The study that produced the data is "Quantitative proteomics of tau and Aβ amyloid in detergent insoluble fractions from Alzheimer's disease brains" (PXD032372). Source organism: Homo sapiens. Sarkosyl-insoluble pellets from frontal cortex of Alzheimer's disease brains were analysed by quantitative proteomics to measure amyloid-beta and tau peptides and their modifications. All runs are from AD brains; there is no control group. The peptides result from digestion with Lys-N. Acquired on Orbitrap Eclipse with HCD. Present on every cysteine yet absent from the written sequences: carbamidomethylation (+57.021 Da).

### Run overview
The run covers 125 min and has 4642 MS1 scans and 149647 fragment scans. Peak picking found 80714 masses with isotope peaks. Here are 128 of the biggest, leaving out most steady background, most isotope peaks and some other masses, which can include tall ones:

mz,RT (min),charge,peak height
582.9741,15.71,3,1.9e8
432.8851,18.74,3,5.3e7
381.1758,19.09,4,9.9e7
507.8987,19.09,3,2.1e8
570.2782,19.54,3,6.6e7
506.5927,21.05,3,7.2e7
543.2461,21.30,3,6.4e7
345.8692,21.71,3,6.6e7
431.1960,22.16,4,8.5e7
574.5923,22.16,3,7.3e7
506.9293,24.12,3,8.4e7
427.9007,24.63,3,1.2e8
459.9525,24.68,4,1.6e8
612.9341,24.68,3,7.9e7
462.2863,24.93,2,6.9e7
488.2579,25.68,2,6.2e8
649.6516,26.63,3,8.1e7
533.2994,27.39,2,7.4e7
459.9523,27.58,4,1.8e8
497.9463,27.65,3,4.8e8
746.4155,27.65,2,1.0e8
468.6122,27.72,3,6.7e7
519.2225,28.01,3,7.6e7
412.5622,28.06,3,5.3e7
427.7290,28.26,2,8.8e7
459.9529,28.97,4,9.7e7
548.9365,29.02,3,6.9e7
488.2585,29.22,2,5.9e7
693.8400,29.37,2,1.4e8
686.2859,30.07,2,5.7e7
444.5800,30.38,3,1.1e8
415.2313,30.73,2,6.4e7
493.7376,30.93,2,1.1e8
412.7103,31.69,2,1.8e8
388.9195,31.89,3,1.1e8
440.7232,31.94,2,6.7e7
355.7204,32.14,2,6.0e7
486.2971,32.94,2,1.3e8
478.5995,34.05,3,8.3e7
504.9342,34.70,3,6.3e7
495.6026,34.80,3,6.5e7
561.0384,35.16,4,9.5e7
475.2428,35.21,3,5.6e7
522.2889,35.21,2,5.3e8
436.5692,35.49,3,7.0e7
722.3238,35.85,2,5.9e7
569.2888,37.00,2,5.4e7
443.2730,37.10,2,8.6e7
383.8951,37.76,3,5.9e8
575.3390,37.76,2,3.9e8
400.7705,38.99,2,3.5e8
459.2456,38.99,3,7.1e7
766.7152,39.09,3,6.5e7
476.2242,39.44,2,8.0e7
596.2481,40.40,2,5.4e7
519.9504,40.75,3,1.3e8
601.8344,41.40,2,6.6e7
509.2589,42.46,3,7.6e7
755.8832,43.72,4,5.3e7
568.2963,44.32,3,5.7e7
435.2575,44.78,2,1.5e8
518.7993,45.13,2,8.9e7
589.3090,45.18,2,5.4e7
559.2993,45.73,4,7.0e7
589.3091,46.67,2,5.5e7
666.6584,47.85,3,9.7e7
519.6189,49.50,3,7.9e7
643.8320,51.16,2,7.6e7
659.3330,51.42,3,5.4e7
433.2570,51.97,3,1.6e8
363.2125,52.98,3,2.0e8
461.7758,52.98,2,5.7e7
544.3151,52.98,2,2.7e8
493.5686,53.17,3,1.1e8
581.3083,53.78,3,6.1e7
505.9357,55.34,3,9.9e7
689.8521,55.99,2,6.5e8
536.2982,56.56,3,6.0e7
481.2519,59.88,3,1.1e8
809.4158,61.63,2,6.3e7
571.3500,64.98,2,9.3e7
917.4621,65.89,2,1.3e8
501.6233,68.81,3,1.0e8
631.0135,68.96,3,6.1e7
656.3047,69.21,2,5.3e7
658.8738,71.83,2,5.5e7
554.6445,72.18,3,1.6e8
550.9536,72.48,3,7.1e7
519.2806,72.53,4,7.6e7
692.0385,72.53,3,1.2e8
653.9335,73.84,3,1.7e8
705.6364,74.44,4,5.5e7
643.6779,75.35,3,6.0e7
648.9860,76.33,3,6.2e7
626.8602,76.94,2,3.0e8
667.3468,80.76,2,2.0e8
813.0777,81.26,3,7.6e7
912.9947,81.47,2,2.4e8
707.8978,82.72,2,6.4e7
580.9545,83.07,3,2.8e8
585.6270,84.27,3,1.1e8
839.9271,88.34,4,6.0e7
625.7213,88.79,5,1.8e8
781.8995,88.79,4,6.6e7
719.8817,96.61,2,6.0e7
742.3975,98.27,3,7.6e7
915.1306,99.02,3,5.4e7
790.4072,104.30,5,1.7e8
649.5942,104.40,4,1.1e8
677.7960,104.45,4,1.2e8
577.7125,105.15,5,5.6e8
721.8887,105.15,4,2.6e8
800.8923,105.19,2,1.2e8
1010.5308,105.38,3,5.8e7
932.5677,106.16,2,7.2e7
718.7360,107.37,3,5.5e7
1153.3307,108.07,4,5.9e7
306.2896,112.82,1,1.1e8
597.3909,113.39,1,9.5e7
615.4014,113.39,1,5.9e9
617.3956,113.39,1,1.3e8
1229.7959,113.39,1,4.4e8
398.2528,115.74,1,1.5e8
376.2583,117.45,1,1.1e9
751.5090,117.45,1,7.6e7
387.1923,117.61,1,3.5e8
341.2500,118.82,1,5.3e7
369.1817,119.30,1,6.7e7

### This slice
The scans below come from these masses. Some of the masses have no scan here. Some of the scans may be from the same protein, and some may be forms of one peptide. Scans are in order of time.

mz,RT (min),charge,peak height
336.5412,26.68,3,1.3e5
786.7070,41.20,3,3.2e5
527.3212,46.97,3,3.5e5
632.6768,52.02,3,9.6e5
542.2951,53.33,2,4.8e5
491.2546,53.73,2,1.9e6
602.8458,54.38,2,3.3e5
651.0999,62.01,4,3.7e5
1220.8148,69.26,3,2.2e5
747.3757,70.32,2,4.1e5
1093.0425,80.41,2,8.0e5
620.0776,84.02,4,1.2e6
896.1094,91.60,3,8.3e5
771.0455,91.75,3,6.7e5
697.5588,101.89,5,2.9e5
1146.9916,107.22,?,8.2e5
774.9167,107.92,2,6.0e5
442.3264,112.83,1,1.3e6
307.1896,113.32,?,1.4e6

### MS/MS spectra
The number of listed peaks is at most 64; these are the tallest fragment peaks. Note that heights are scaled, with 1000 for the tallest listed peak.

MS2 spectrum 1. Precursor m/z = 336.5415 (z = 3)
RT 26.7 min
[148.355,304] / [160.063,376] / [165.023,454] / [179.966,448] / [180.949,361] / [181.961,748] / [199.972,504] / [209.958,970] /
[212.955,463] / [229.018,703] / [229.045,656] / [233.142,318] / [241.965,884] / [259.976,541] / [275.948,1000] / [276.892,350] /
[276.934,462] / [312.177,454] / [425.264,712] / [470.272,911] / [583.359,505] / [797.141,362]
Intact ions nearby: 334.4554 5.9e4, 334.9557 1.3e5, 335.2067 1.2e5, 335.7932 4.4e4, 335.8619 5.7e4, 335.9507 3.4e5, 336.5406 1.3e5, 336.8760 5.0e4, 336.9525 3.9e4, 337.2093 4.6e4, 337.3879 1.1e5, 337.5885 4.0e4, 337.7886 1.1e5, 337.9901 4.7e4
Assignments: y2 +HR (312.18), y3 +I (425.26), b4 (470.27), b5 +I (583.36)
Rank 1: VRDVIIHR
Probability correct: 80%

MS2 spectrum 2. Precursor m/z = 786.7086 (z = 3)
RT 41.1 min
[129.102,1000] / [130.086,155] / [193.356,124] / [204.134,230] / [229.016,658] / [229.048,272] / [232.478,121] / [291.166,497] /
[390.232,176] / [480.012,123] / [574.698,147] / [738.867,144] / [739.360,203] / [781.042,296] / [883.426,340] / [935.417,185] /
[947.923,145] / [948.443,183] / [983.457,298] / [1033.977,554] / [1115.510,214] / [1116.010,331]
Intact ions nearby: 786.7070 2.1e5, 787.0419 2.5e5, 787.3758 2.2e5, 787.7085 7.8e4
Assignments: y2 +GK (204.13), y3 +S (291.17), y4 +V (390.23), y13++ (738.87), y16++ +SSD (883.43), y17++ +E (947.92), y18++ +A (983.46), y19++ +T (1033.98), y20++ +Y (1115.51), b16++ (935.42), y1-H2O (129.10), y1-NH3 (130.09), p-NH3+++ (781.04), y20++ 13C (1116.01)
Rank 1: KYTAESSDTLCPRCAEVVSGK
Probability correct: 99%

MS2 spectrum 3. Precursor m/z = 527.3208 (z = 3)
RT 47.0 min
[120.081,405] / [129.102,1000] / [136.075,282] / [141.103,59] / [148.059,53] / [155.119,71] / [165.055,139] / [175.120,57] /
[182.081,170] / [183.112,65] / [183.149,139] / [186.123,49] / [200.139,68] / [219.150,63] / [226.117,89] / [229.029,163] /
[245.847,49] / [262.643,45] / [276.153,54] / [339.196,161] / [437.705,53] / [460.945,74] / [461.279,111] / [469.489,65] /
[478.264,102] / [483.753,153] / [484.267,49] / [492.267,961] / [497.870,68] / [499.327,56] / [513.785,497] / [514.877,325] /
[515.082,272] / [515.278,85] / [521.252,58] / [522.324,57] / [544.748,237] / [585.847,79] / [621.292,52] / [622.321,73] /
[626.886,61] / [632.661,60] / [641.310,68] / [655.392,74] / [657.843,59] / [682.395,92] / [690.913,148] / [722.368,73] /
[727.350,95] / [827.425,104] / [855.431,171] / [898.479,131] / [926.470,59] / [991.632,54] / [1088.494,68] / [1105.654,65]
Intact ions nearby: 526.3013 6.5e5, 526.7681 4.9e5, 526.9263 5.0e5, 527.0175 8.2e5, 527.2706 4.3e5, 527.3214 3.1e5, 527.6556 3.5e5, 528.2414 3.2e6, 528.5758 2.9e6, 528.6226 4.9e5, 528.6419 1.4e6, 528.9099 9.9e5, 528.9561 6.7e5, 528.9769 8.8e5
Assignments: y1 +E (148.06), y2 +K (276.15), y10++ (585.85), y12++ +PL (690.91), y12+++ (460.95), b2 +KA (200.14), y12-NH3++ (682.40), b2-NH3 (183.11), b7-H2O++ (339.20), y12+++ 13C (461.28)
Rank 1: KAPLSTPRLLINKE
Probability correct: 90%

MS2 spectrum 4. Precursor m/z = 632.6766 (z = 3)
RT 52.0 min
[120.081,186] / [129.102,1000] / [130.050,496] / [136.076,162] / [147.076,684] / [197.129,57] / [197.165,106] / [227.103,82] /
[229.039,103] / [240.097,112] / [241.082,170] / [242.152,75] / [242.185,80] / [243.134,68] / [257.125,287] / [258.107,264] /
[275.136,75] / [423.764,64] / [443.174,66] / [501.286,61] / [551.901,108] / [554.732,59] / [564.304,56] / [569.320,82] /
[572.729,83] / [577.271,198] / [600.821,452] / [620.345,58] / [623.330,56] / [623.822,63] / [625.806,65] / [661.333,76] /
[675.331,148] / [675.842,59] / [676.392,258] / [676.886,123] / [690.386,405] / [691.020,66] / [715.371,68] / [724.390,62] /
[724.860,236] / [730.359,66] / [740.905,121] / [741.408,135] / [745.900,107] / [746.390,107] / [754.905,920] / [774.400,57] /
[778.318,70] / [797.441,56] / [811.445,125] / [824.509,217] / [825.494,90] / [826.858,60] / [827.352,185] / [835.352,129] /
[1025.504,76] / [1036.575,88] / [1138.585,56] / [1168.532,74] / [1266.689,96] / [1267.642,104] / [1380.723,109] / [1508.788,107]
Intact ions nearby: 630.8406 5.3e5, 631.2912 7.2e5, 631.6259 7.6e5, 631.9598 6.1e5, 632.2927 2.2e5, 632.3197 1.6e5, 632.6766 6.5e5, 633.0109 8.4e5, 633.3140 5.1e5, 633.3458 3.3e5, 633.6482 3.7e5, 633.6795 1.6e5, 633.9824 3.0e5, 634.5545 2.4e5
Assignments: y1 +Q (147.08), y2 +Q (275.14), b2 +KL (242.19), b7 (824.51), b9 +PD (1036.58), b10++ +T (569.32), b11 +E (1266.69), b12++ +L (690.39), b13 +E (1508.79), b13++ (754.91), b14++ +I (811.45), y1-NH3 (130.05), y2-H2O (257.13), y2-NH3 (258.11), b13-H2O++ (745.90), b13-NH3++ (746.39), int. PDTE (443.17)
Rank 1: KLLGRQQPDTELEIQQ
Probability correct: 99%

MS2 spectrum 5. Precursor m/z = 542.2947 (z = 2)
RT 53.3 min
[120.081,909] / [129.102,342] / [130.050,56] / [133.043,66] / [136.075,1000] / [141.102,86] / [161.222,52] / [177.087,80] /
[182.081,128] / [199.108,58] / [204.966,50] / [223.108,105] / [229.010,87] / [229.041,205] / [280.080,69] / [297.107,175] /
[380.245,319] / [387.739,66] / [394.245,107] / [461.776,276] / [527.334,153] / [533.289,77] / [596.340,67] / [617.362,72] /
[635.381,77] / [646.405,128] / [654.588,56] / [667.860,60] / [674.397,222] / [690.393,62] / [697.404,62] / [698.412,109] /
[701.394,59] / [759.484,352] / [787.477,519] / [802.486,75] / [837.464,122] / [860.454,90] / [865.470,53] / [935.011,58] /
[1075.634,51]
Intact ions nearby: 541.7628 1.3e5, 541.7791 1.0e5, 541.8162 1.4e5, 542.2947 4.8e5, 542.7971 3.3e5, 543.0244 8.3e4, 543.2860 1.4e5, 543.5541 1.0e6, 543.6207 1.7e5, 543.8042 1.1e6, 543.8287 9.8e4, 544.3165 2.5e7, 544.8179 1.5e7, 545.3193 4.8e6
Assignments: y2 +YD (297.11), b4 (527.33), b5 +F (674.40), b6 +L (787.48), b6++ (394.25), a5 (646.41), a6 (759.48), p-H2O++ (533.29), F immonium (120.08), Y immonium (136.08)
Rank 1: KRLEFLYD
Probability correct: 60%

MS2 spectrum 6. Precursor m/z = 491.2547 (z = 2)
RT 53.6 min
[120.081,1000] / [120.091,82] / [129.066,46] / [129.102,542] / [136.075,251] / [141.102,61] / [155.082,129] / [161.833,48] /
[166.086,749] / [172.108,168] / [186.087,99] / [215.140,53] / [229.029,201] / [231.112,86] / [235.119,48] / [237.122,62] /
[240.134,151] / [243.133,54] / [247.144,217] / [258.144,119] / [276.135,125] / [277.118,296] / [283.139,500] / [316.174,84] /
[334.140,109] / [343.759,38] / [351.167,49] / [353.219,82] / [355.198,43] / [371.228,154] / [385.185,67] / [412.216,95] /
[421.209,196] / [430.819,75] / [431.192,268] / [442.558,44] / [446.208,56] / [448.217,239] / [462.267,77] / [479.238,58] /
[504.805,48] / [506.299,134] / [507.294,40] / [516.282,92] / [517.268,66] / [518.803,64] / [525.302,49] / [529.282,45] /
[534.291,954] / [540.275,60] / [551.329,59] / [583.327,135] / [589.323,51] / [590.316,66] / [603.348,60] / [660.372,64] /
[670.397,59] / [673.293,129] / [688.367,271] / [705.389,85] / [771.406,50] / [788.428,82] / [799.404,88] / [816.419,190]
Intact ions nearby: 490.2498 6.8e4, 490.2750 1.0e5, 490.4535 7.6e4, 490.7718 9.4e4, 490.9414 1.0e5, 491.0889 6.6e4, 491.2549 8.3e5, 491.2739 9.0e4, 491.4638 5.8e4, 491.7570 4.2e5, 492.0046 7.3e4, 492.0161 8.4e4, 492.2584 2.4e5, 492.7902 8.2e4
Assignments: y1 +F (166.09), y3 +GQ (351.17), y4 +P (448.22), b2 +KE (258.14), b3 +L (371.23), b4 +Y (534.29), b5++ +P (316.17), b6 +G (688.37), b7 +Q (816.42), y2-H2O (276.14), y2-NH3 (277.12), y3-NH3 (334.14), y4-NH3 (431.19), b2-H2O (240.13), b3-H2O (353.22), b4-H2O (516.28), b4-NH3 (517.27), b7-NH3 (799.40), a4 (506.30), a6 (660.37), a7 (788.43), int. PG (155.08), int. GQ (186.09), int. EL-CO (215.14), int. EL (243.13), int. PGQ (283.14), F immonium (120.08), Y immonium (136.08)
Rank 1: KELYPGQF
Probability correct: 98%

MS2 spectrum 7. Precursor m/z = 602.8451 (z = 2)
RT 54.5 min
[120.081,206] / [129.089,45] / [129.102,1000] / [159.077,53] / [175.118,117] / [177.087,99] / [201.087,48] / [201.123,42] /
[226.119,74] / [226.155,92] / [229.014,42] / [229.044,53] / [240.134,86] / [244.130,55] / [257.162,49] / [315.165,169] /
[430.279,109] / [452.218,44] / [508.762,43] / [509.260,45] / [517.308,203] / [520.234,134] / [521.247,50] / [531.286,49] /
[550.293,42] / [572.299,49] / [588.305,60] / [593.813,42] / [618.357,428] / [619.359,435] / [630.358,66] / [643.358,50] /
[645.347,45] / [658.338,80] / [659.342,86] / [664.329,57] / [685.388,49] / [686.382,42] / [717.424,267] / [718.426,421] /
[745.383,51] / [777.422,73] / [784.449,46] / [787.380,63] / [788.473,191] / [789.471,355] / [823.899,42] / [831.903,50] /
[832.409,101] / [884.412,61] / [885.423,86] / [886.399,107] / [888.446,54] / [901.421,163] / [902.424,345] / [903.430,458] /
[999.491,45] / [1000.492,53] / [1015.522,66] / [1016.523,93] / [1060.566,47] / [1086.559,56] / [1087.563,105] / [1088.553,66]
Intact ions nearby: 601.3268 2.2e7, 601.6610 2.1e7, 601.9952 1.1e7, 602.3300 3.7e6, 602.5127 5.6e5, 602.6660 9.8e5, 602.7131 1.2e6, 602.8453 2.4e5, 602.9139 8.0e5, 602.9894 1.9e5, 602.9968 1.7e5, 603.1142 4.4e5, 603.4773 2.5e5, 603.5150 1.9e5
Assignments: y7 (531.29), y8 +V (630.36), y9 +F (777.42), F immonium (120.08)
Rank 1: KWIFVGGKGGVG
Probability correct: 70%
Probable co-eluting peptide: KTVEEAENIAVTSGVVR/3 at m/z 601.33, with y1 (175.12), y4 (430.28), y5 (517.31), y6 (618.36), b6 (658.34), y7 (717.42), b7 (787.38), b8 (901.42)

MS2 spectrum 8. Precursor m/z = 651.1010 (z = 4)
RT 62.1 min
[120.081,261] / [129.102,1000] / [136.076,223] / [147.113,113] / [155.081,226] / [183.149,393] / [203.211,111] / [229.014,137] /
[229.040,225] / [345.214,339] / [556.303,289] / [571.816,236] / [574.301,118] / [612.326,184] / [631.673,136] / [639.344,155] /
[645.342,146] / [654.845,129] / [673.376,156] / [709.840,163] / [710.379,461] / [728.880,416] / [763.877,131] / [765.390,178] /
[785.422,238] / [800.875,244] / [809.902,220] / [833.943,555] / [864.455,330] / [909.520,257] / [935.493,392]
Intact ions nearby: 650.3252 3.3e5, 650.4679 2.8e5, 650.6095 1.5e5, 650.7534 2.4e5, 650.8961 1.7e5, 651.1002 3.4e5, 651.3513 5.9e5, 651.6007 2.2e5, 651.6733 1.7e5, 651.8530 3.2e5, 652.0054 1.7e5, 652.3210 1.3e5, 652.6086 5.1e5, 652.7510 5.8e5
Assignments: y1 +K (147.11), y3 +PT (345.21), y6 +QSL (673.38), y8 +HV (909.52), y13++ (728.88), y14++ +I (785.42), y15++ +P (833.94), y15+++ (556.30), b6 (639.34), b7 +A (710.38), b9 +PG (864.46), b10 +A (935.49), y1-H2O (129.10), int. PG (155.08), F immonium (120.08)
Rank 1: KPNIEGAPGAPIGNTFQHVQSLPTK
Probability correct: 90%

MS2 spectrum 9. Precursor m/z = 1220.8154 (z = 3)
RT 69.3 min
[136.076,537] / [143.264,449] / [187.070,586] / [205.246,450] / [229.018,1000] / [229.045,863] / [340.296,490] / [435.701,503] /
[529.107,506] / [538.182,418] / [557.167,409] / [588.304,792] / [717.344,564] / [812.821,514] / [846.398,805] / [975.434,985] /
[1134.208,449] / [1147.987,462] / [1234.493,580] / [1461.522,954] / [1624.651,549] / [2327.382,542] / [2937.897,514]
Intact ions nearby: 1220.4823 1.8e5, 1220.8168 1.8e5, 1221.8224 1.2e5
Assignments: y6 (588.30), y7 +E (717.34), y8 +E (846.40), y9 +E (975.43), b12 (1461.52), b13++ +Y (812.82), y2-H2O (187.07), Y immonium (136.08)
Rank 1: KEEIQDEEDDDDYVEEGEEEEEEEEGGLRGE at M+2
Probability correct: 60%

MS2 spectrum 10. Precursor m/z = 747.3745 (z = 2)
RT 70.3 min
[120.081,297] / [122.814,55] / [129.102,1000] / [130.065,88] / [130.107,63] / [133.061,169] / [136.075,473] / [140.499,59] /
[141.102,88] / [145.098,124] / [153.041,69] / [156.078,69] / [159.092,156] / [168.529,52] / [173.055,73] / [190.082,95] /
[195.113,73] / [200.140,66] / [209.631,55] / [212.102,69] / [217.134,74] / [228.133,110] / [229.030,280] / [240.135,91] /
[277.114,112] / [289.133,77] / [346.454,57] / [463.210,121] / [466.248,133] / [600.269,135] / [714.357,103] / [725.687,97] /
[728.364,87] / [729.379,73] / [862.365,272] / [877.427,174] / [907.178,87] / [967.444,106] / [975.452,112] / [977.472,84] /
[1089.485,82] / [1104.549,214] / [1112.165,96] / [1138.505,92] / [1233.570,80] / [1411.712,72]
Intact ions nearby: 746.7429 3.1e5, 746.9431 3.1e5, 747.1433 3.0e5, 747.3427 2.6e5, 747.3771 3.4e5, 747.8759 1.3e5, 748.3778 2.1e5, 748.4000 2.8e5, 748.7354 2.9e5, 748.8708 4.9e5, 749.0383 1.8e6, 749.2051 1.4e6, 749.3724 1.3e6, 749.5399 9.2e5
Assignments: y1 +N (133.06), y2 +G (190.08), y3 +S (277.11), b2 +KC (289.13), b6 (714.36), b7 +Y (877.43), b9 +LN (1104.55), y2-NH3 (173.06), Y immonium (136.08)
Rank 1: KCPNLTYLNLSGN
Probability correct: 99%

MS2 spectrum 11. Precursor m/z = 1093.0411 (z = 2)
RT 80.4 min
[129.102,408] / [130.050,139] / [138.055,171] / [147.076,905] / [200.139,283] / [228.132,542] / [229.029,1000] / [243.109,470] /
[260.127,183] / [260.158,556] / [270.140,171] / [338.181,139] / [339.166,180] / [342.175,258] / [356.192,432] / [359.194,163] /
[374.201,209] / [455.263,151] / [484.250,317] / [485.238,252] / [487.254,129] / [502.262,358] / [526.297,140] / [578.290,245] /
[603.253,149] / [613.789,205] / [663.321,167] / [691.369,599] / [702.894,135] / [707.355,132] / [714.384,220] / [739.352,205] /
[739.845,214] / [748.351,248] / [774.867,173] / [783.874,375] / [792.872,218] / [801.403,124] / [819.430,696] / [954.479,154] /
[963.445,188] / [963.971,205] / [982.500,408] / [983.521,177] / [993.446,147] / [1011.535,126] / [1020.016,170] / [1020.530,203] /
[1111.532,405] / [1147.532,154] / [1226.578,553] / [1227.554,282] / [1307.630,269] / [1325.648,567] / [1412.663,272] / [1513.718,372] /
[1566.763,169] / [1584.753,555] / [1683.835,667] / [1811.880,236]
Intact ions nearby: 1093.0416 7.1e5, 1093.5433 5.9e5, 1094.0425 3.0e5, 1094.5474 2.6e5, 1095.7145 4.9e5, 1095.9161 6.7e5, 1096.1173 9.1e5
Assignments: y1 +Q (147.08), y2 +L (260.16), y3 +N (374.20), y4 +Q (502.26), b6 (578.29), b7 +L (691.37), b8 +Q (819.43), b9 +Y (982.50), b10 +E (1111.53), b11 +D (1226.58), b11++ (613.79), b12 +V (1325.65), b12++ (663.32), b13 +S (1412.66), b14 +T (1513.72), b15 +A (1584.75), b15++ (792.87), b16 +V (1683.84), b17 +Q (1811.88), b19++ +NL (1020.02), y1-NH3 (130.05), y3-H2O (356.19), y4-H2O (484.25), y4-NH3 (485.24), b12-H2O (1307.63), b14-H2O++ (748.35), b15-H2O (1566.76), b15-H2O++ (783.87), b18-H2O++ (954.48), int. VQ-CO (200.14), int. VQ (228.13), int. QN (243.11), int. VQN (342.18), int. VSTA (359.19), int. VQNL (455.26)
Rank 1: KYAGSALQYEDVSTAVQNLQ
Probability correct: 99%

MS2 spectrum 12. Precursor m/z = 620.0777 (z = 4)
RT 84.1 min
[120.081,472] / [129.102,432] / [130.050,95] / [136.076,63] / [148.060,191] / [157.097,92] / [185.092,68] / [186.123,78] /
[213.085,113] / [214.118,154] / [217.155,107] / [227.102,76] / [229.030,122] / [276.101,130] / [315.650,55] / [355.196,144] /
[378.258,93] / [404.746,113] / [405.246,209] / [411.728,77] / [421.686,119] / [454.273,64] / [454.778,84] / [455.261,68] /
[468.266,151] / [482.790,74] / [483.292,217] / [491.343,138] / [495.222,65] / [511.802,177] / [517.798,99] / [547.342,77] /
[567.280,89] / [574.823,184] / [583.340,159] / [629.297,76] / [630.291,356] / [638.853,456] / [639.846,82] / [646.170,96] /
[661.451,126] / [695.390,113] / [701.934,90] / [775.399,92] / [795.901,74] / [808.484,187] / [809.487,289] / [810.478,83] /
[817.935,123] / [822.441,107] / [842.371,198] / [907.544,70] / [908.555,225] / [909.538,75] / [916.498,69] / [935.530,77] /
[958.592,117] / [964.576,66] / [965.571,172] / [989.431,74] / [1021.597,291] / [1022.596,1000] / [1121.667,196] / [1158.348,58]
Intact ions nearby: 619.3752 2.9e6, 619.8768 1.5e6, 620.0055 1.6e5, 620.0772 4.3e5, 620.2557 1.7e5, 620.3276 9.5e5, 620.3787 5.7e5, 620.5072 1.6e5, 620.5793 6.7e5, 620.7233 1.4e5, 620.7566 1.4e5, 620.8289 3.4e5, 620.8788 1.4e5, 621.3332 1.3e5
Assignments: y2 +PC (276.10), y5 +PEK (630.29), y5++ (315.65), y7 +PD (842.37), y7++ (421.69), y8 +F (989.43), y8++ (495.22), b7 (822.44), b7++ (411.73), b8 +I (935.53), b8++ (468.27), b9++ +V (517.80), b10++ +N (574.82), b11++ +Q (638.85), b12++ +L (695.39), int. PEK (355.20), int. IVNQ (455.26), int. PDPEK (567.28), F immonium (120.08)
Rank 1: KIDTHNIIVNQLVFPDPEKPC
Probability correct: 99%

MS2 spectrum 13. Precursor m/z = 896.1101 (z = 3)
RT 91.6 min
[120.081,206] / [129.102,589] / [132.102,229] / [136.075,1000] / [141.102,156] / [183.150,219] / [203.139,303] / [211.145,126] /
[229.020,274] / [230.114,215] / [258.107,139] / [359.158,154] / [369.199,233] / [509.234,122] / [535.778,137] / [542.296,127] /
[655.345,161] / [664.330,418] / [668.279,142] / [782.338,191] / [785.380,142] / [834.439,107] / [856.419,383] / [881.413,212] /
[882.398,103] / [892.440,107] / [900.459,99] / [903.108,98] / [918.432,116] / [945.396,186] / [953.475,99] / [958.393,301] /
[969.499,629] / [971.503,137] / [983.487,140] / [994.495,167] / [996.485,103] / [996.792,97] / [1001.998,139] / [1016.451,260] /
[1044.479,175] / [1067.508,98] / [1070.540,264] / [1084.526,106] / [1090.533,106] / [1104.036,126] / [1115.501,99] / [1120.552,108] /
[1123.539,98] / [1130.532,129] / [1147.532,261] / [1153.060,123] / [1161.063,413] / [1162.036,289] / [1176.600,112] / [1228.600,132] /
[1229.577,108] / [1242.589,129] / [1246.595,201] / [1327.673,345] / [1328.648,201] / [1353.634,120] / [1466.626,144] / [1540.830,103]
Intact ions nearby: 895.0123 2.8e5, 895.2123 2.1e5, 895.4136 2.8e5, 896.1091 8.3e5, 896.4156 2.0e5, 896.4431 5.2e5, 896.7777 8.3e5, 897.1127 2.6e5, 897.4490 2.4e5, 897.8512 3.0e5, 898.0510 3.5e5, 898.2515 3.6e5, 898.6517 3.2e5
Assignments: y1 +L (132.10), y2 +A (203.14), y10 (1147.53), y11 +V (1246.60), y20++ (1130.53), b5 (542.30), b7 +NE (785.38), b8 +A (856.42), b9 +I (969.50), b10 +T (1070.54), b10++ (535.78), b12 +QE (1327.67), b12++ (664.33), b20++ (1104.04), b21++ +N (1161.06), b22++ +Y (1242.59), y11-H2O (1228.60), y11-NH3 (1229.58), b2-H2O++ (120.08), int. TQ (230.11), int. QE (258.11), int. TQE (359.16), Y immonium (136.08)
Rank 1: KQLGDNEAITQEIVGCAHLENYAL
Probability correct: 99%

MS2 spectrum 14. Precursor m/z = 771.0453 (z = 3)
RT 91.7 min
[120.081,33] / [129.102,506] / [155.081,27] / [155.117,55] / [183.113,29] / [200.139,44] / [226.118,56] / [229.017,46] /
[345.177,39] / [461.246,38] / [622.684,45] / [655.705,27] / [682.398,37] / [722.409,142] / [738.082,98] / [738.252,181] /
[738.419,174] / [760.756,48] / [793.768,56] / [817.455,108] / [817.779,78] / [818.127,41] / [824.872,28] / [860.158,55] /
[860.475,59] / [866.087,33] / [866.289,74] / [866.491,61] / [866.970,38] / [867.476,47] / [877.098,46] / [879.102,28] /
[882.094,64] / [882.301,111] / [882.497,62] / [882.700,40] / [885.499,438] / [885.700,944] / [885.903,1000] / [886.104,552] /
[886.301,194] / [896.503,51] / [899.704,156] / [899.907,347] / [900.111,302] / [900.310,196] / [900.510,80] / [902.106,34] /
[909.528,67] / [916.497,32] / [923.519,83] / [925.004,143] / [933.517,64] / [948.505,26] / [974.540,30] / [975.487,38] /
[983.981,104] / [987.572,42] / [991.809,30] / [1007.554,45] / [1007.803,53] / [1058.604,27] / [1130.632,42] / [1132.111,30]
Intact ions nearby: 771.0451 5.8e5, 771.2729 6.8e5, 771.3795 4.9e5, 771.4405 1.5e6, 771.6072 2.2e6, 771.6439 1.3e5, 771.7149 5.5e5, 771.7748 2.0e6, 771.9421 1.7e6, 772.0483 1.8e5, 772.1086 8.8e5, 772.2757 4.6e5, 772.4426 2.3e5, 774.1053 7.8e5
Assignments: y3 +PQT (345.18), b8 (948.51), b17++ (983.98), b4-NH3 (461.25), b17-NH3++ (975.49), F immonium (120.08)
Rank 1: KTTFEDLIQRCLSSATDPQT
Probability correct: 60%

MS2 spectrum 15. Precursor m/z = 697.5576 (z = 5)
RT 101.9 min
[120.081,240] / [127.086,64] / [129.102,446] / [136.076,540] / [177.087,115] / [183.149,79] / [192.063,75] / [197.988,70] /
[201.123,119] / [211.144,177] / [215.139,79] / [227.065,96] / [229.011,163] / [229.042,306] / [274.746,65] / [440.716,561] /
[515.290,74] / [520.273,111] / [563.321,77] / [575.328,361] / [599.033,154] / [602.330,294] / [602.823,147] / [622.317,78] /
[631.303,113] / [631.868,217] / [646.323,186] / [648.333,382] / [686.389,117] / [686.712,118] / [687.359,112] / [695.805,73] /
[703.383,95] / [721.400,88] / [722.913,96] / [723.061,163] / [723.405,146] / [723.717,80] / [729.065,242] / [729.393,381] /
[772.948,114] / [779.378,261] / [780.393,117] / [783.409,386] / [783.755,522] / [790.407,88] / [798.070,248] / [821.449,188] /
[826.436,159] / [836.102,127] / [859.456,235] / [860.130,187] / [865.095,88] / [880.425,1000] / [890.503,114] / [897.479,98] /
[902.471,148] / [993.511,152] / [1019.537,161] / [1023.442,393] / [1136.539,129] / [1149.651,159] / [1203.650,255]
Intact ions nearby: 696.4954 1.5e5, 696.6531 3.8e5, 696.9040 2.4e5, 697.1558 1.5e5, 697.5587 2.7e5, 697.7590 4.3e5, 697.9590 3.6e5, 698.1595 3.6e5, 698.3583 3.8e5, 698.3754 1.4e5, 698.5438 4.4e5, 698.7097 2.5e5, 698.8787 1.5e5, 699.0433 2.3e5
Assignments: y6 (646.32), y8 +PH (880.43), y8++ (440.72), y9 +L (993.51), y11 +PL (1203.65), y11++ (602.33), y13++ +KL (722.91), y19+++ (729.07), y20+++ +Y (783.41), y22+++ +DL (859.46), y23+++ +E (902.47), b4 (520.27), b5 +Q (648.33), b6 +M (779.38), b8 +ED (1023.44), b9 +L (1136.54), b5-NH3 (631.30), int. LP-CO (183.15), int. LP (211.14), F immonium (120.08), Y immonium (136.08), y19+++ 13C (729.39)
Rank 1: KYLDQMEDLYEDFHIVKLPLLPHEVRGAD
Probability correct: 90%

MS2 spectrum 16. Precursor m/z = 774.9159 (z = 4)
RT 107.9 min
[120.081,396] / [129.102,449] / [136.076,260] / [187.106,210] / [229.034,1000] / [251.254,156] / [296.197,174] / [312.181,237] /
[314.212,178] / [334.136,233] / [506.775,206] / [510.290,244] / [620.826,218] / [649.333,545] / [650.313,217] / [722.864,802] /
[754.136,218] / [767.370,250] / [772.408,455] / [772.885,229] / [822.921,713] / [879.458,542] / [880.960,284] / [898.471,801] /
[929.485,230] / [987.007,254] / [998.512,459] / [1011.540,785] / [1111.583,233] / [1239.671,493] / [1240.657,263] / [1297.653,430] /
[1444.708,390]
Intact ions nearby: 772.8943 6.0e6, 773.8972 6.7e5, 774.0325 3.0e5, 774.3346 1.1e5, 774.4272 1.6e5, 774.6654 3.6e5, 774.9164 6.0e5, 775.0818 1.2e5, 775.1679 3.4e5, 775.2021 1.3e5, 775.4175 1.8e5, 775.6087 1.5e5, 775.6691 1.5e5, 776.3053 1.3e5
Assignments: y2 +HR (312.18), y8 (998.51), y9 +L (1111.58), y10++ +E (620.83), y11 +G (1297.65), y11++ (649.33), y12 +F (1444.71), y12++ (722.86), y13++ +V (772.41), y14++ +T (822.92), y15++ +I (879.46), b8 (898.47), b9 +L (1011.54), b11 +ID (1239.67), b7-H2O (767.37), F immonium (120.08), Y immonium (136.08)
Rank 1: KSFYTASLLIDVITVFGELTDENVKHR at M+1
Probability correct: 90%

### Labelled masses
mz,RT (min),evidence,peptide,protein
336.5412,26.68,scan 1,VRDVIIHR (uncertain),-
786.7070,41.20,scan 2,KYTAESSDTLCPRCAEVVSGK,IARS2
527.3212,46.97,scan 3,KAPLSTPRLLINKE,SIRT2
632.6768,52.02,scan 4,KLLGRQQPDTELEIQQ,IARS2
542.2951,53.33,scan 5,KRLEFLYD (uncertain),"SEC31A, if the peptide is right"
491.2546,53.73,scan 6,KELYPGQF,SIRT2 (or a close relative)
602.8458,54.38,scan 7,KWIFVGGKGGVG (uncertain),"GET3, if the peptide is right"
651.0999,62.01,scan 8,KPNIEGAPGAPIGNTFQHVQSLPTK,SEC31A
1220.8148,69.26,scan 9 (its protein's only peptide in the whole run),KEEIQDEEDDDDYVEEGEEEEEEEEGGLRGE at M+2 (uncertain),"ANP32E, if the peptide is right (rests on one peptide)"
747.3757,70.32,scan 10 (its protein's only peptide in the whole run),KCPNLTYLNLSGN,ANP32E (rests on one peptide)
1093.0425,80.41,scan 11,KYAGSALQYEDVSTAVQNLQ,VTA1
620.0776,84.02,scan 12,KIDTHNIIVNQLVFPDPEKPC,GET3
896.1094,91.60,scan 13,KQLGDNEAITQEIVGCAHLENYAL,VTA1
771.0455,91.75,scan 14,KTTFEDLIQRCLSSATDPQT (uncertain),"SEC31A, if the peptide is right"
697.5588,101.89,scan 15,KYLDQMEDLYEDFHIVKLPLLPHEVRGAD,GET3
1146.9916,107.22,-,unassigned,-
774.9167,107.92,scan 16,KSFYTASLLIDVITVFGELTDENVKHR at M+1,VTA1
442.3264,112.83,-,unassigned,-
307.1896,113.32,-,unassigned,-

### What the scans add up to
- Scans 2 and 4: 2 peptides of Isoleucine--tRNA ligase, mitochondrial (IARS2, Q9NSE4). These scans cover residues 74-89 and 992-1012 of its 1012 residues.
- Scans 3 and 6: 2 peptides of NAD-dependent protein deacetylase sirtuin-2 (SIRT2, Q8IXJ6). These scans cover residues 136-143 and 275-288 of its 389 residues. 1 of the peptides could also come from a close relative.
- Scans 11, 13 and 16: 3 peptides of Vacuolar protein sorting-associated protein VTA1 homolog (VTA1, Q9NP79). These scans cover residues 72-95, 116-142 and 277-296 of its 307 residues.
- Scans 12 and 15: 2 peptides of ATPase GET3 (GET3, O43681). These scans cover residues 269-289 and 301-329 of its 348 residues. Scan 7 may belong here too.